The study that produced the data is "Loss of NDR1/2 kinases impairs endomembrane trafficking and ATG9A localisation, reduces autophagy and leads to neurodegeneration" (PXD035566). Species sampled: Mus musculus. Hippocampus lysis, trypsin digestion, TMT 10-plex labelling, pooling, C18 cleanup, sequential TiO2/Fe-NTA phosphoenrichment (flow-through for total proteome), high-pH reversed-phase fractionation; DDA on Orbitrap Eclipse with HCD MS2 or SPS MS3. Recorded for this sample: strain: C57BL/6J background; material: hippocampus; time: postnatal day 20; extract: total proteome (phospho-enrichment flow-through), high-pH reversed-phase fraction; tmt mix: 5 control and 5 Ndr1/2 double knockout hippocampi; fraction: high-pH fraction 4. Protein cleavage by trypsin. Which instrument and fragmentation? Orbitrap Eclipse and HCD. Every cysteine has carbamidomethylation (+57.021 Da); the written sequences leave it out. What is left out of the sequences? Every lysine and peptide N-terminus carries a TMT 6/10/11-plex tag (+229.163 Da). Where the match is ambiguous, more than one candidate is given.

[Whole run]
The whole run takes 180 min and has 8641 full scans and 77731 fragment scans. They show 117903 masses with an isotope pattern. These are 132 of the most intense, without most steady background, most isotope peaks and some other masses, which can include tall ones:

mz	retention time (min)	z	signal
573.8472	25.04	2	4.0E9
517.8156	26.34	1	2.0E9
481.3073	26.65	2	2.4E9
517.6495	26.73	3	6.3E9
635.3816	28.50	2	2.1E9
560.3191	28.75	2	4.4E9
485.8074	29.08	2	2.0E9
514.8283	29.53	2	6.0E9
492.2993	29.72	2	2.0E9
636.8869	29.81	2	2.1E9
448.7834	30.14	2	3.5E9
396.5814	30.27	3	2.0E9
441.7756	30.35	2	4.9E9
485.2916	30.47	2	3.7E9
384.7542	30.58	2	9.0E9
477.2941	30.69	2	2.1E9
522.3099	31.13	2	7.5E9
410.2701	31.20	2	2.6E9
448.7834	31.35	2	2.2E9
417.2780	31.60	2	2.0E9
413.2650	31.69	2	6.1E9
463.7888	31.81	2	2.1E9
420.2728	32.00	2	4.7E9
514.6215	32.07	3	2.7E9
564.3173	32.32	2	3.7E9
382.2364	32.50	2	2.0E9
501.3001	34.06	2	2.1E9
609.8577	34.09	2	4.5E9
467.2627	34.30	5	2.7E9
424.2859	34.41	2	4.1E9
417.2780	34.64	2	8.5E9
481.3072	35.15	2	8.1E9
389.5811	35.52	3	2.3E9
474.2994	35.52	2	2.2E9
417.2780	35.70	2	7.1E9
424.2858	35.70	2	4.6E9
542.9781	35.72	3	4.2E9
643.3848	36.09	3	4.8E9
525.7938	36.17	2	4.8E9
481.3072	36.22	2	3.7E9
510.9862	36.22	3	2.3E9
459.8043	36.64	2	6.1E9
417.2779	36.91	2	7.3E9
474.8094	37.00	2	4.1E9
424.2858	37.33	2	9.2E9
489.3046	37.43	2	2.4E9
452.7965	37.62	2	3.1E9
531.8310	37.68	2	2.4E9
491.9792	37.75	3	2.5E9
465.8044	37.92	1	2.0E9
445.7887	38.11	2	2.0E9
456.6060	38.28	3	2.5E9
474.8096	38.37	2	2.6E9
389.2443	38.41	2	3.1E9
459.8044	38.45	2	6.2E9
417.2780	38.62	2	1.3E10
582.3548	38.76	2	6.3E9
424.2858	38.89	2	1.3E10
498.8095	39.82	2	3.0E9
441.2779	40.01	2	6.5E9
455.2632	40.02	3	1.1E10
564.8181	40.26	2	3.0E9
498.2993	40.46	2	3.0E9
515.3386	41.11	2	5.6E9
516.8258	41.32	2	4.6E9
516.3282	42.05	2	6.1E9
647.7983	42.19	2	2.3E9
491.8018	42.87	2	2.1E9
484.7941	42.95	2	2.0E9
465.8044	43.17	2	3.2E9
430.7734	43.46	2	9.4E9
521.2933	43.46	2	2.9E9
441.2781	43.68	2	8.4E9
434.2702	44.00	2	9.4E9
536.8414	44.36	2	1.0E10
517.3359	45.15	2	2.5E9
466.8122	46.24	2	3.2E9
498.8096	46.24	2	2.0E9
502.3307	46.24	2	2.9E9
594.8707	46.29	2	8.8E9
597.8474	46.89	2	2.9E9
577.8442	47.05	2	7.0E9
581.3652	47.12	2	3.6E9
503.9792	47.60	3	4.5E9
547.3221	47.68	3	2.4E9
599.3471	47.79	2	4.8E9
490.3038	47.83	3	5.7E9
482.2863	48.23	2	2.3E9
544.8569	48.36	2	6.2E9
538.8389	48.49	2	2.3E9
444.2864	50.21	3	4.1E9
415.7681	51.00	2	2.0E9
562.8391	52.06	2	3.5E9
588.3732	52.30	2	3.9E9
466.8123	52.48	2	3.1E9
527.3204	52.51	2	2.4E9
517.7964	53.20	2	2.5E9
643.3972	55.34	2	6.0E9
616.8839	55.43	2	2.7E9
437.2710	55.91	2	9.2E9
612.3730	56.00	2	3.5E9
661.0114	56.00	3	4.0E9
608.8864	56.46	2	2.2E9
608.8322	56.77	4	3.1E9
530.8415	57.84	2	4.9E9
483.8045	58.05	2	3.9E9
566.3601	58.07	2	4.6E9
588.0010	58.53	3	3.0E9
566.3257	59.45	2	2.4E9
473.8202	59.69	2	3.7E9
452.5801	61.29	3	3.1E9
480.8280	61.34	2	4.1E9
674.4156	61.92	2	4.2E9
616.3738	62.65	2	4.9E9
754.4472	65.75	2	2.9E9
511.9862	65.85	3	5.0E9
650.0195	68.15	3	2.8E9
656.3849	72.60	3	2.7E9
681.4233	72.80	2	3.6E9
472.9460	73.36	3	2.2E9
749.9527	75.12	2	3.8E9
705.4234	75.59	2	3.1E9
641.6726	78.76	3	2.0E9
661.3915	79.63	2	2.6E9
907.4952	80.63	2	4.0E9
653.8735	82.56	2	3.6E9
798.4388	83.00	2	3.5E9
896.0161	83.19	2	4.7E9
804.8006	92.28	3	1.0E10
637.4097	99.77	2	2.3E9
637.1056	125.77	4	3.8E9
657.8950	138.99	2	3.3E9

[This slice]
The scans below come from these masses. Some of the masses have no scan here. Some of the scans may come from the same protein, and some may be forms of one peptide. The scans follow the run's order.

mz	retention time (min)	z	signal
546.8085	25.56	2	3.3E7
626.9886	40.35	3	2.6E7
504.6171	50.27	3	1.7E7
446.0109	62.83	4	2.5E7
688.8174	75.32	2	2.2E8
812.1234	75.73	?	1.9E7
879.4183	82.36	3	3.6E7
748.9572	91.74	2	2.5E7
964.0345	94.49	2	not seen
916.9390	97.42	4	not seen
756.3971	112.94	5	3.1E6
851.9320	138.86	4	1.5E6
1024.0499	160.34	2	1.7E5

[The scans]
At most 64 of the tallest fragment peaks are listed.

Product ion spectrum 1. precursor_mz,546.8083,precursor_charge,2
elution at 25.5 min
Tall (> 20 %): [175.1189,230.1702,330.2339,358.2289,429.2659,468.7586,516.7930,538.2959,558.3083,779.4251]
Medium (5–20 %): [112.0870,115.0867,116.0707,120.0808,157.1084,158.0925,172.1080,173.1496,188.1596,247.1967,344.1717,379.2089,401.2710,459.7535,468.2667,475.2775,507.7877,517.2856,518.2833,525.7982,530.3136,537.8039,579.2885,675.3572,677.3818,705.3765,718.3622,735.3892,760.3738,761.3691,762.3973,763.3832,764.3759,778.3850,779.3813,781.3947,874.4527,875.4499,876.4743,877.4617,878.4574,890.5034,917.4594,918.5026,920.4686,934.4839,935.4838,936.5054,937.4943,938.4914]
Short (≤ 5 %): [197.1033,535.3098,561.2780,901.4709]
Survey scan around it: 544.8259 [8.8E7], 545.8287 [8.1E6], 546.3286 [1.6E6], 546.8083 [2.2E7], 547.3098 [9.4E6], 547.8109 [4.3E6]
Matches:
* QAEFGRR (firm, 99%)
From: S-adenosylhomocysteine hydrolase-like protein 1 (Ahcyl1, Q80SW1) (or a close relative)
Assigned peaks: 175.1189 -> y1, 535.3098 -> y4, 735.3892 -> y6, 358.2289 -> b1, 429.2659 -> b2, 558.3083 -> b3, 705.3765 -> b4, 762.3973 -> b5, 918.5026 -> b6, 459.7535 -> b6++, 157.1084 -> y1-H2O, 158.0925 -> y1-NH3, 518.2833 -> y4-NH3, 718.3622 -> y6-NH3, 901.4709 -> b6-NH3, 330.2339 -> a1, 401.2710 -> a2, 530.3136 -> a3, 677.3818 -> a4, 890.5034 -> a6, 537.8039 -> prec-H2O++, 538.2959 -> prec-NH3++, 112.0870 -> R-NH3 immonium, 120.0808 -> F immonium, 230.1702 -> whole tag

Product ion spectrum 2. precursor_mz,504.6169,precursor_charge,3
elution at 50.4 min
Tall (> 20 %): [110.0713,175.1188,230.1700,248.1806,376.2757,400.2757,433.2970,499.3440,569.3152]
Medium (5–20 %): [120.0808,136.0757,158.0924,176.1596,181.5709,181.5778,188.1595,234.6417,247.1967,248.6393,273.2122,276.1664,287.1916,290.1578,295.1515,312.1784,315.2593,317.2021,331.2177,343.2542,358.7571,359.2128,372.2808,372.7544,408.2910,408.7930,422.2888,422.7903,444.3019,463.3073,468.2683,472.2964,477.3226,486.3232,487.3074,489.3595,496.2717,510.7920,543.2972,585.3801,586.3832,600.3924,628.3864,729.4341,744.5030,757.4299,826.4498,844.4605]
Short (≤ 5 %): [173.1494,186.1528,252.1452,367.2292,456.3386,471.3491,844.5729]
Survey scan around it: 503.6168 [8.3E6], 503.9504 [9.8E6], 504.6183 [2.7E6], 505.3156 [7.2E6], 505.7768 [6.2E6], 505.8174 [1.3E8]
Matches:
* GIVEESVTGVHR (firm, 99%)
From: S-adenosylhomocysteine hydrolase-like protein 1 (Ahcyl1, Q80SW1) (or a close relative)
Assigned peaks: 175.1188 -> y1, 312.1784 -> y2, 468.2683 -> y4, 569.3152 -> y5, 287.1916 -> b1, 400.2757 -> b2, 499.3440 -> b3, 628.3864 -> b4, 757.4299 -> b5, 844.4605 -> b6, 158.0924 -> y1-NH3, 295.1515 -> y2-NH3, 826.4498 -> b6-H2O, 372.2808 -> a2, 471.3491 -> a3, 600.3924 -> a4, 729.4341 -> a5, 110.0713 -> H immonium, 230.1700 -> whole tag

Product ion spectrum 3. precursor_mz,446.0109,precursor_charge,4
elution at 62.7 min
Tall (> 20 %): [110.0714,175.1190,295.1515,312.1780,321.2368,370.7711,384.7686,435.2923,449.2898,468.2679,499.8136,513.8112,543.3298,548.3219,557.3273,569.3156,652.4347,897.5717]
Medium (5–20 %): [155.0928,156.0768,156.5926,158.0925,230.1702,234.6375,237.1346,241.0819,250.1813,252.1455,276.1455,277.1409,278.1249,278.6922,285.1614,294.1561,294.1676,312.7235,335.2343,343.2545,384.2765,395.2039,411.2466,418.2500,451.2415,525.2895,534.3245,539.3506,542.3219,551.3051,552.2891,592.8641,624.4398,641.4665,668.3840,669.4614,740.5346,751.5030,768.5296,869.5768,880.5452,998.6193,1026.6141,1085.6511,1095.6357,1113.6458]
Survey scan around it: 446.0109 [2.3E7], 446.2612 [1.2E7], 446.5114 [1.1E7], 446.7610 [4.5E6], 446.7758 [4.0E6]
Relative to scan 2, this peptide measures about 269.19 Da heavier. Shared peaks include scan 2's y1, y2, y4 and y5. Moved by the same mass: that scan's b2 to 669.4614 (b4 here), b3 to 768.5296 (b5 here), b4 to 897.5717 (b6 here), b5 to 1026.6141 (b7 here), b6 to 1113.6458 (b8 here).
Matches:
* IRGIVEESVTGVHR (firm, 99%)
From: S-adenosylhomocysteine hydrolase-like protein 1 (Ahcyl1, Q80SW1)
Assigned peaks: 175.1190 -> y1, 312.1780 -> y2, 156.5926 -> y2++, 411.2466 -> y3, 468.2679 -> y4, 234.6375 -> y4++, 569.3156 -> y5, 285.1614 -> y5++, 668.3840 -> y6, 343.2545 -> b1, 250.1813 -> b2++, 278.6922 -> b3++, 669.4614 -> b4, 335.2343 -> b4++, 768.5296 -> b5, 384.7686 -> b5++, 897.5717 -> b6, 449.2898 -> b6++, 1026.6141 -> b7, 513.8112 -> b7++, 1113.6458 -> b8, 557.3273 -> b8++, 158.0925 -> y1-NH3, 294.1676 -> y2-H2O, 295.1515 -> y2-NH3, 451.2415 -> y4-NH3, 551.3051 -> y5-H2O, 552.2891 -> y5-NH3, 539.3506 -> b3-NH3, 652.4347 -> b4-NH3, 751.5030 -> b5-NH3, 880.5452 -> b6-NH3, 1095.6357 -> b8-H2O, 548.3219 -> b8-H2O++, 641.4665 -> a4, 740.5346 -> a5, 869.5768 -> a6, 998.6193 -> a7, 1085.6511 -> a8, 237.1346 -> internal VH, 294.1561 -> internal GVH, 395.2039 -> internal TGVH, 110.0714 -> H immonium, 230.1702 -> whole tag

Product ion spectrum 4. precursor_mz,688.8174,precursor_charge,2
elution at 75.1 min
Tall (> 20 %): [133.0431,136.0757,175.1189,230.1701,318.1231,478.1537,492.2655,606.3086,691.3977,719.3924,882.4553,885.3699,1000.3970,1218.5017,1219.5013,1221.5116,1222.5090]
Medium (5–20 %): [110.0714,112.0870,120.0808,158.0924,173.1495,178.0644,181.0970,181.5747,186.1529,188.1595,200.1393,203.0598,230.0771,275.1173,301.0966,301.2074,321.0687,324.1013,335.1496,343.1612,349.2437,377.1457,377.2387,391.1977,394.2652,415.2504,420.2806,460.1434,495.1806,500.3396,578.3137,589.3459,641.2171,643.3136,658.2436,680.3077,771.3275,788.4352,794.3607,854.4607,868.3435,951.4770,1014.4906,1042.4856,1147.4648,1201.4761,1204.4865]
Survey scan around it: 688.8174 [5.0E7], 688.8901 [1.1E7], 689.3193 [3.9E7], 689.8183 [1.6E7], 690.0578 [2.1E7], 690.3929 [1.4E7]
Matches:
* FDNLYCCR (firm, 99%)
From: S-adenosylhomocysteine hydrolase-like protein 1 (Ahcyl1, Q80SW1) (or a close relative)
Assigned peaks: 175.1189 -> y1, 335.1496 -> y2, 495.1806 -> y3, 658.2436 -> y4, 771.3275 -> y5, 885.3699 -> y6, 1000.3970 -> y7, 377.2387 -> b1, 492.2655 -> b2, 606.3086 -> b3, 719.3924 -> b4, 882.4553 -> b5, 1042.4856 -> b6, 158.0924 -> y1-NH3, 318.1231 -> y2-NH3, 478.1537 -> y3-NH3, 641.2171 -> y4-NH3, 868.3435 -> y6-NH3, 349.2437 -> a1, 578.3137 -> a3, 691.3977 -> a4, 854.4607 -> a5, 1014.4906 -> a6, 680.3077 -> prec-NH3++, 230.0771 -> internal DN, 321.0687 -> internal CC, 324.1013 -> internal YC, 343.1612 -> internal DNL, 391.1977 -> internal NLY, 112.0870 -> R-NH3 immonium, 120.0808 -> F immonium, 133.0431 -> C(cam) immonium, 136.0757 -> Y immonium, 230.1701 -> whole tag

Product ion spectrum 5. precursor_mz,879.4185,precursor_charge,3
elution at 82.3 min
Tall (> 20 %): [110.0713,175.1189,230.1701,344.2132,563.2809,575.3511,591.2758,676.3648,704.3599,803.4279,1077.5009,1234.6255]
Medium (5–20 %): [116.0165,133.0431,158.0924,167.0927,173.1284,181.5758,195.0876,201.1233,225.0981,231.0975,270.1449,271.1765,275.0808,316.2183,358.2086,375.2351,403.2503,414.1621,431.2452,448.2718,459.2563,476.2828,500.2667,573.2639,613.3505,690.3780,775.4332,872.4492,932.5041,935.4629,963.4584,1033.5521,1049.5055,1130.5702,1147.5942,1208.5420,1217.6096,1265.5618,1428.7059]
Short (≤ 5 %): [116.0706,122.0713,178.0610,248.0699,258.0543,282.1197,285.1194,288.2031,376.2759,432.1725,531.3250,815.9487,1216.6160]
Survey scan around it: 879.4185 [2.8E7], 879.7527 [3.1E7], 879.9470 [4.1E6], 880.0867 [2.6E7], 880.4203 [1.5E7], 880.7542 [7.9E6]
Matches:
* NSCIVCNMGHSNTEIDVTSLR (firm, 99%)
From: S-adenosylhomocysteine hydrolase-like protein 1 (Ahcyl1, Q80SW1)
Assigned peaks: 175.1189 -> y1, 288.2031 -> y2, 375.2351 -> y3, 476.2828 -> y4, 575.3511 -> y5, 690.3780 -> y6, 932.5041 -> y8, 1033.5521 -> y9, 1147.5942 -> y10, 1234.6255 -> y11, 1428.7059 -> y13, 344.2132 -> b1, 431.2452 -> b2, 591.2758 -> b3, 704.3599 -> b4, 803.4279 -> b5, 963.4584 -> b6, 1077.5009 -> b7, 1208.5420 -> b8, 1265.5618 -> b9, 158.0924 -> y1-NH3, 271.1765 -> y2-NH3, 358.2086 -> y3-NH3, 459.2563 -> y4-NH3, 1130.5702 -> y10-NH3, 1216.6160 -> y11-H2O, 1217.6096 -> y11-NH3, 573.2639 -> b3-H2O, 316.2183 -> a1, 403.2503 -> a2, 563.2809 -> a3, 676.3648 -> a4, 775.4332 -> a5, 935.4629 -> a6, 1049.5055 -> a7, 167.0927 -> internal GH-CO, 173.1284 -> internal VT-CO, 195.0876 -> internal GH, 201.1233 -> internal VT, 225.0981 -> internal HS, 231.0975 -> internal TE, 248.0699 -> internal SC, 275.0808 -> internal CN, 282.1197 -> internal GHS, 432.1725 -> internal SNTE, 110.0713 -> H immonium, 133.0431 -> C(cam) immonium, 230.1701 -> whole tag

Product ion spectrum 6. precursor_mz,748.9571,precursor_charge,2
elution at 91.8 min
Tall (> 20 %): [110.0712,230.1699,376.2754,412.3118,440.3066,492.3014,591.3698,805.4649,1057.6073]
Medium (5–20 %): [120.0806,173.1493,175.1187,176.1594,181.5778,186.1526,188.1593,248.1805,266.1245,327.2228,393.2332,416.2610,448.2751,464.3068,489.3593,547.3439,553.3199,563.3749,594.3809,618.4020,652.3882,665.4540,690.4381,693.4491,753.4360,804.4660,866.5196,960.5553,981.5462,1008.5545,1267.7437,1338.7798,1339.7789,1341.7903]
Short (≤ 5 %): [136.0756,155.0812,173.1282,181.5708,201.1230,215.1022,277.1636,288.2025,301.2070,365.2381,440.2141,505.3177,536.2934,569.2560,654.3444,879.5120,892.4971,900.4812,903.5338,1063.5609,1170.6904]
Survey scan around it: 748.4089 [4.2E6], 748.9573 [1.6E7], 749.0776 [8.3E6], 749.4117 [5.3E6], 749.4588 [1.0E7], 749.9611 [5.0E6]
Matches:
* PLPGVGEELK (firm, 99%)
From: S-adenosylhomocysteine hydrolase-like protein 1 (Ahcyl1, Q80SW1)
Assigned peaks: 376.2754 -> y1, 489.3593 -> y2, 618.4020 -> y3, 804.4660 -> y5, 903.5338 -> y6, 960.5553 -> y7, 1057.6073 -> y8, 1170.6904 -> y9, 327.2228 -> b1, 440.3066 -> b2, 594.3809 -> b4, 693.4491 -> b5, 879.5120 -> b7, 1008.5545 -> b8, 412.3118 -> a2, 665.4540 -> a5, 440.2141 -> internal PGVGE, 569.2560 -> internal PGVGEE, 230.1699 -> whole tag

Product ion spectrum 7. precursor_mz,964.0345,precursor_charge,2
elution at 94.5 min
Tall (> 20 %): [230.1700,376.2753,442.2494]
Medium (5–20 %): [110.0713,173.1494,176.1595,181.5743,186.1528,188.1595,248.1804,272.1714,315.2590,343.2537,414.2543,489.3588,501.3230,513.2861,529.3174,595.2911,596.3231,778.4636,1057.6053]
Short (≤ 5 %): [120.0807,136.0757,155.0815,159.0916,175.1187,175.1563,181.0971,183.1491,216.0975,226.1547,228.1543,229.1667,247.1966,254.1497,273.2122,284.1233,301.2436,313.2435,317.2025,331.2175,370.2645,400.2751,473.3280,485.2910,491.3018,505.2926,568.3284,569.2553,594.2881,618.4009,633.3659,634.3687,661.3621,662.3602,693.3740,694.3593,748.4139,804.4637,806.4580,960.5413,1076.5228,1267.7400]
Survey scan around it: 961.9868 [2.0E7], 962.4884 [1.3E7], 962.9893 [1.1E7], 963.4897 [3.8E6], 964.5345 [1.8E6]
Compared with scan 6, the neutral mass is about 430.15 Da heavier. Recurring here: that scan's y1, y2, y3, y5 and y8.
Matches:
* PDAM[+15.9949]PLPGVGEELK (firm, 99%)
From: S-adenosylhomocysteine hydrolase-like protein 1 (Ahcyl1, Q80SW1)
Assigned peaks: 376.2753 -> y1, 489.3588 -> y2, 618.4009 -> y3, 804.4637 -> y5, 1057.6053 -> y8, 1267.7400 -> y10, 634.3687 -> y10++, 442.2494 -> b2, 513.2861 -> b3, 596.3231 -> b4-CH4SO, 693.3740 -> b5-CH4SO, 806.4580 -> b6-CH4SO, 414.2543 -> a2, 485.2910 -> a3, 254.1497 -> internal PGV, 569.2553 -> internal PGVGEE, 230.1700 -> whole tag

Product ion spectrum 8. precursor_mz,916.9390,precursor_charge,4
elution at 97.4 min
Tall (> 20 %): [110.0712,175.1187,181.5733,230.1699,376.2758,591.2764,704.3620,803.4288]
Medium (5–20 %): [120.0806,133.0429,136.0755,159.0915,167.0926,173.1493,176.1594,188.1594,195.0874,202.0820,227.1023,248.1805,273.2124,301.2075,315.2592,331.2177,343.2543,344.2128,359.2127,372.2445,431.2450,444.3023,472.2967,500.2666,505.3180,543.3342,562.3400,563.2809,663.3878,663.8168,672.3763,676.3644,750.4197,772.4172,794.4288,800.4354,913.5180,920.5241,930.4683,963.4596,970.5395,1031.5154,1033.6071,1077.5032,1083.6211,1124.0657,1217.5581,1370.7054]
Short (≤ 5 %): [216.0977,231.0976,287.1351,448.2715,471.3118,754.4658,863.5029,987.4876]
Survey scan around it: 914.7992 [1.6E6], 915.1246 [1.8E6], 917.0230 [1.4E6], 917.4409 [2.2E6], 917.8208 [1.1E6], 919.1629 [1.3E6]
Relative to scan 5, this peptide measures about 1028.49 Da heavier. Shared peaks include scan 5's b1, b2, b3, b4, b5, b6, b7 and y1.
Matches:
* NSCIVCNM[+15.9949]GHSNTEIDVTSLRTPELTWER (good, 90%)
From: S-adenosylhomocysteine hydrolase-like protein 1 (Ahcyl1, Q80SW1)
Assigned peaks: 175.1187 -> y1, 930.4683 -> y7, 1031.5154 -> y8, 794.4288 -> y13++, 1124.0657 -> y19++, 344.2128 -> b1, 431.2450 -> b2, 591.2764 -> b3, 704.3620 -> b4, 803.4288 -> b5, 963.4596 -> b6, 1077.5032 -> b7, 287.1351 -> y2-NH3, 1370.7054 -> y11-NH3, 1217.5581 -> b9-CH4SO, 563.2809 -> a3, 676.3644 -> a4, 110.0712 -> H immonium, 133.0429 -> C(cam) immonium, 159.0915 -> W immonium, 230.1699 -> whole tag
Another precursor seems to contribute: ELAEQLGLSTGEK/2 at m/z 917.02, with 376.2758 -> y1, 472.2967 -> b2, 505.3180 -> y2, 543.3342 -> b3, 562.3400 -> y3, 663.3878 -> y4, 672.3763 -> b4, 750.4197 -> y5, 800.4354 -> b5, 863.5029 -> y6, 913.5180 -> b6, 920.5241 -> y7, 970.5395 -> b7, 1033.6071 -> y8, 1083.6211 -> b8

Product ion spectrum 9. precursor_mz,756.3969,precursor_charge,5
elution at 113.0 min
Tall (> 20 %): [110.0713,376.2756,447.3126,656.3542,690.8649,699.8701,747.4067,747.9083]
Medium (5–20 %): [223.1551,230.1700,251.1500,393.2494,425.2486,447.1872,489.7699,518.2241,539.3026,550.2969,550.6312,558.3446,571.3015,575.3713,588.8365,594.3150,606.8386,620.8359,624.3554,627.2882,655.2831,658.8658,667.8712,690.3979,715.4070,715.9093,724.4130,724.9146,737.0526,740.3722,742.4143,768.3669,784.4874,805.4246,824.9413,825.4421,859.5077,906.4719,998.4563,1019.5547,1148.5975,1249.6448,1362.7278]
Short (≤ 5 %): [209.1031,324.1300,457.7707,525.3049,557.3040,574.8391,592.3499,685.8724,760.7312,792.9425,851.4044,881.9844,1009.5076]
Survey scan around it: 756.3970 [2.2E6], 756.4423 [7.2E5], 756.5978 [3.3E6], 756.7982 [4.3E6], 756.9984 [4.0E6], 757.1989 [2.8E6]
Matches:
* KM[+15.9949]DEYVASLHLPSFDAHLTELTDDQAK (firm, 99%)
From: S-adenosylhomocysteine hydrolase-like protein 1 (Ahcyl1, Q80SW1)
Assigned peaks: 376.2756 -> y1, 447.3126 -> y2, 575.3713 -> y3, 690.3979 -> y4, 805.4246 -> y5, 906.4719 -> y6, 1019.5547 -> y7, 1148.5975 -> y8, 1249.6448 -> y9, 1362.7278 -> y10, 425.2486 -> b3++, 489.7699 -> b4++, 571.3015 -> b5++, 620.8359 -> b6++, 656.3542 -> b7++, 699.8701 -> b8++, 824.9413 -> b10++, 550.2969 -> b10+++, 558.3446 -> y3-NH3, 690.8649 -> b8-H2O++, 747.4067 -> b9-H2O++, 209.1031 -> internal AH, 223.1551 -> internal LH-CO, 251.1500 -> internal LH, 324.1300 -> internal DAH, 447.1872 -> internal PSFD, 518.2241 -> internal PSFDA, 655.2831 -> internal PSFDAH, 110.0713 -> H immonium, 230.1700 -> whole tag, 550.6312 -> b10+++ isotope, 747.9083 -> b9-H2O++ isotope, 825.4421 -> b10++ isotope

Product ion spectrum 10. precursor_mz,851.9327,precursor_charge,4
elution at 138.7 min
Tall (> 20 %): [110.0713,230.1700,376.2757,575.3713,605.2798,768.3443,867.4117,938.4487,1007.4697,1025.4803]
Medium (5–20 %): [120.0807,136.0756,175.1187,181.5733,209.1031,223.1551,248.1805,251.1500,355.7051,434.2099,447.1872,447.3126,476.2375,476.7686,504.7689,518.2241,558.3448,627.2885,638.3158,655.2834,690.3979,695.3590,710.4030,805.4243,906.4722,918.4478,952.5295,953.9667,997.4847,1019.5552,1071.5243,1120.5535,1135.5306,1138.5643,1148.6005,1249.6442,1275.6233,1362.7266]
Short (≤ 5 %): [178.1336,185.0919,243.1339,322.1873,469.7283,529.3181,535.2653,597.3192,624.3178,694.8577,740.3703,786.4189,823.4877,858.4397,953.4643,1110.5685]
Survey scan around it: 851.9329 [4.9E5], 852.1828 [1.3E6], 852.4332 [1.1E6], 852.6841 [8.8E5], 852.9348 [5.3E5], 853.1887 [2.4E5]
Relative to scan 9, the neutral mass is about 373.25 Da lighter. Recurring here: scan 9's y3, y4, y5, y6, y7, y8, y9 and y10. Shifted by that mass, divided by the ion's charge: that scan's b10++ to 638.3158 (b9++ here).
Matches:
* MDEYVASLHLPSFDAHLTELTDDQAK (firm, 99%)
From: S-adenosylhomocysteine hydrolase-like protein 1 (Ahcyl1, Q80SW1)
Assigned peaks: 376.2757 -> y1, 447.3126 -> y2, 575.3713 -> y3, 690.3979 -> y4, 805.4243 -> y5, 906.4722 -> y6, 1019.5552 -> y7, 1148.6005 -> y8, 1249.6442 -> y9, 1362.7266 -> y10, 476.2375 -> b2, 605.2798 -> b3, 768.3443 -> b4, 867.4117 -> b5, 938.4487 -> b6, 1025.4803 -> b7, 1138.5643 -> b8, 1275.6233 -> b9, 638.3158 -> b9++, 694.8577 -> b10++, 953.4643 -> b15++, 558.3448 -> y3-NH3, 1007.4697 -> b7-H2O, 1120.5535 -> b8-H2O, 997.4847 -> a7, 1110.5685 -> a8, 185.0919 -> internal PS, 209.1031 -> internal AH, 223.1551 -> internal LH-CO, 243.1339 -> internal EL, 251.1500 -> internal LH, 322.1873 -> internal AHL, 447.1872 -> internal PSFD, 518.2241 -> internal PSFDA, 655.2834 -> internal PSFDAH, 110.0713 -> H immonium, 120.0807 -> F immonium, 136.0756 -> Y immonium, 230.1700 -> whole tag, 695.3590 -> b10++ isotope, 953.9667 -> b15++ isotope

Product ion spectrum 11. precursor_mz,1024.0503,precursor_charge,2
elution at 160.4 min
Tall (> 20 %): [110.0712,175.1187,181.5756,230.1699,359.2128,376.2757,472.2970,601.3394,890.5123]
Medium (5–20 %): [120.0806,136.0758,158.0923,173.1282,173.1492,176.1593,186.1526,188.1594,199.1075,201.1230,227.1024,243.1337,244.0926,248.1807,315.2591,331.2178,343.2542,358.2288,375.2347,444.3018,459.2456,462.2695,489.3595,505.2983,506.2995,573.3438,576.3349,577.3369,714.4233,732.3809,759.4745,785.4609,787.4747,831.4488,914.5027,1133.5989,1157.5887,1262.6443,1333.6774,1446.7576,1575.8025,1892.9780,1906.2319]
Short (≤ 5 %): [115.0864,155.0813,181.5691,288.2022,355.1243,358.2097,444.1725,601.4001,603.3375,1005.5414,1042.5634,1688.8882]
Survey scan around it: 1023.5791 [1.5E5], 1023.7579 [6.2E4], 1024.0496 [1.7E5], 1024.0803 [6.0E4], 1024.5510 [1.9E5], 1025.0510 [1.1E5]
Matches:
* EIEIAEQDMSALISLR (firm, 99%)
From: S-adenosylhomocysteine hydrolase-like protein 1 (Ahcyl1, Q80SW1)
Assigned peaks: 175.1187 -> y1, 288.2022 -> y2, 375.2347 -> y3, 601.4001 -> y5, 759.4745 -> y7, 890.5123 -> y8, 1005.5414 -> y9, 1133.5989 -> y10, 1262.6443 -> y11, 1333.6774 -> y12, 1446.7576 -> y13, 1575.8025 -> y14, 1688.8882 -> y15, 359.2128 -> b1, 472.2970 -> b2, 601.3394 -> b3, 714.4233 -> b4, 785.4609 -> b5, 914.5027 -> b6, 1042.5634 -> b7, 1157.5887 -> b8, 158.0923 -> y1-NH3, 358.2097 -> y3-NH3, 331.2178 -> a1, 444.3018 -> a2, 573.3438 -> a3, 173.1282 -> internal IS-CO, 201.1230 -> internal IS, 243.1337 -> internal IE, 244.0926 -> internal QD, 444.1725 -> internal AEQD, 230.1699 -> whole tag

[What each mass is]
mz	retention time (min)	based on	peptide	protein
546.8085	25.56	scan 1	QAEFGRR	Ahcyl1 (or a close relative)
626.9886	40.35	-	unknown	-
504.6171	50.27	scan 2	GIVEESVTGVHR	Ahcyl1 (or a close relative)
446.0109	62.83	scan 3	IRGIVEESVTGVHR	Ahcyl1
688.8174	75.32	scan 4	FDNLYCCR	Ahcyl1 (or a close relative)
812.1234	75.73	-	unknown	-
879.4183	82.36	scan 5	NSCIVCNMGHSNTEIDVTSLR	Ahcyl1
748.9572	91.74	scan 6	PLPGVGEELK	Ahcyl1
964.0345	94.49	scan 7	PDAM[+15.9949]PLPGVGEELK	Ahcyl1
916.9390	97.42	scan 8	NSCIVCNM[+15.9949]GHSNTEIDVTSLRTPELTWER	Ahcyl1
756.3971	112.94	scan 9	KM[+15.9949]DEYVASLHLPSFDAHLTELTDDQAK	Ahcyl1
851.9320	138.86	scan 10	MDEYVASLHLPSFDAHLTELTDDQAK	Ahcyl1
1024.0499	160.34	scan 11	EIEIAEQDMSALISLR	Ahcyl1

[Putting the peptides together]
- Scans 1, 2, 3, 4, 5, 6, 7, 8, 9, 10 and 11: 11 peptides of S-adenosylhomocysteine hydrolase-like protein 1 (Ahcyl1, Q80SW1). These scans cover residues 4-17, 112-134, 248-261, 287-294, 390-418 and 487-513 of its 530 residues. 3 of the peptides could also come from a close relative.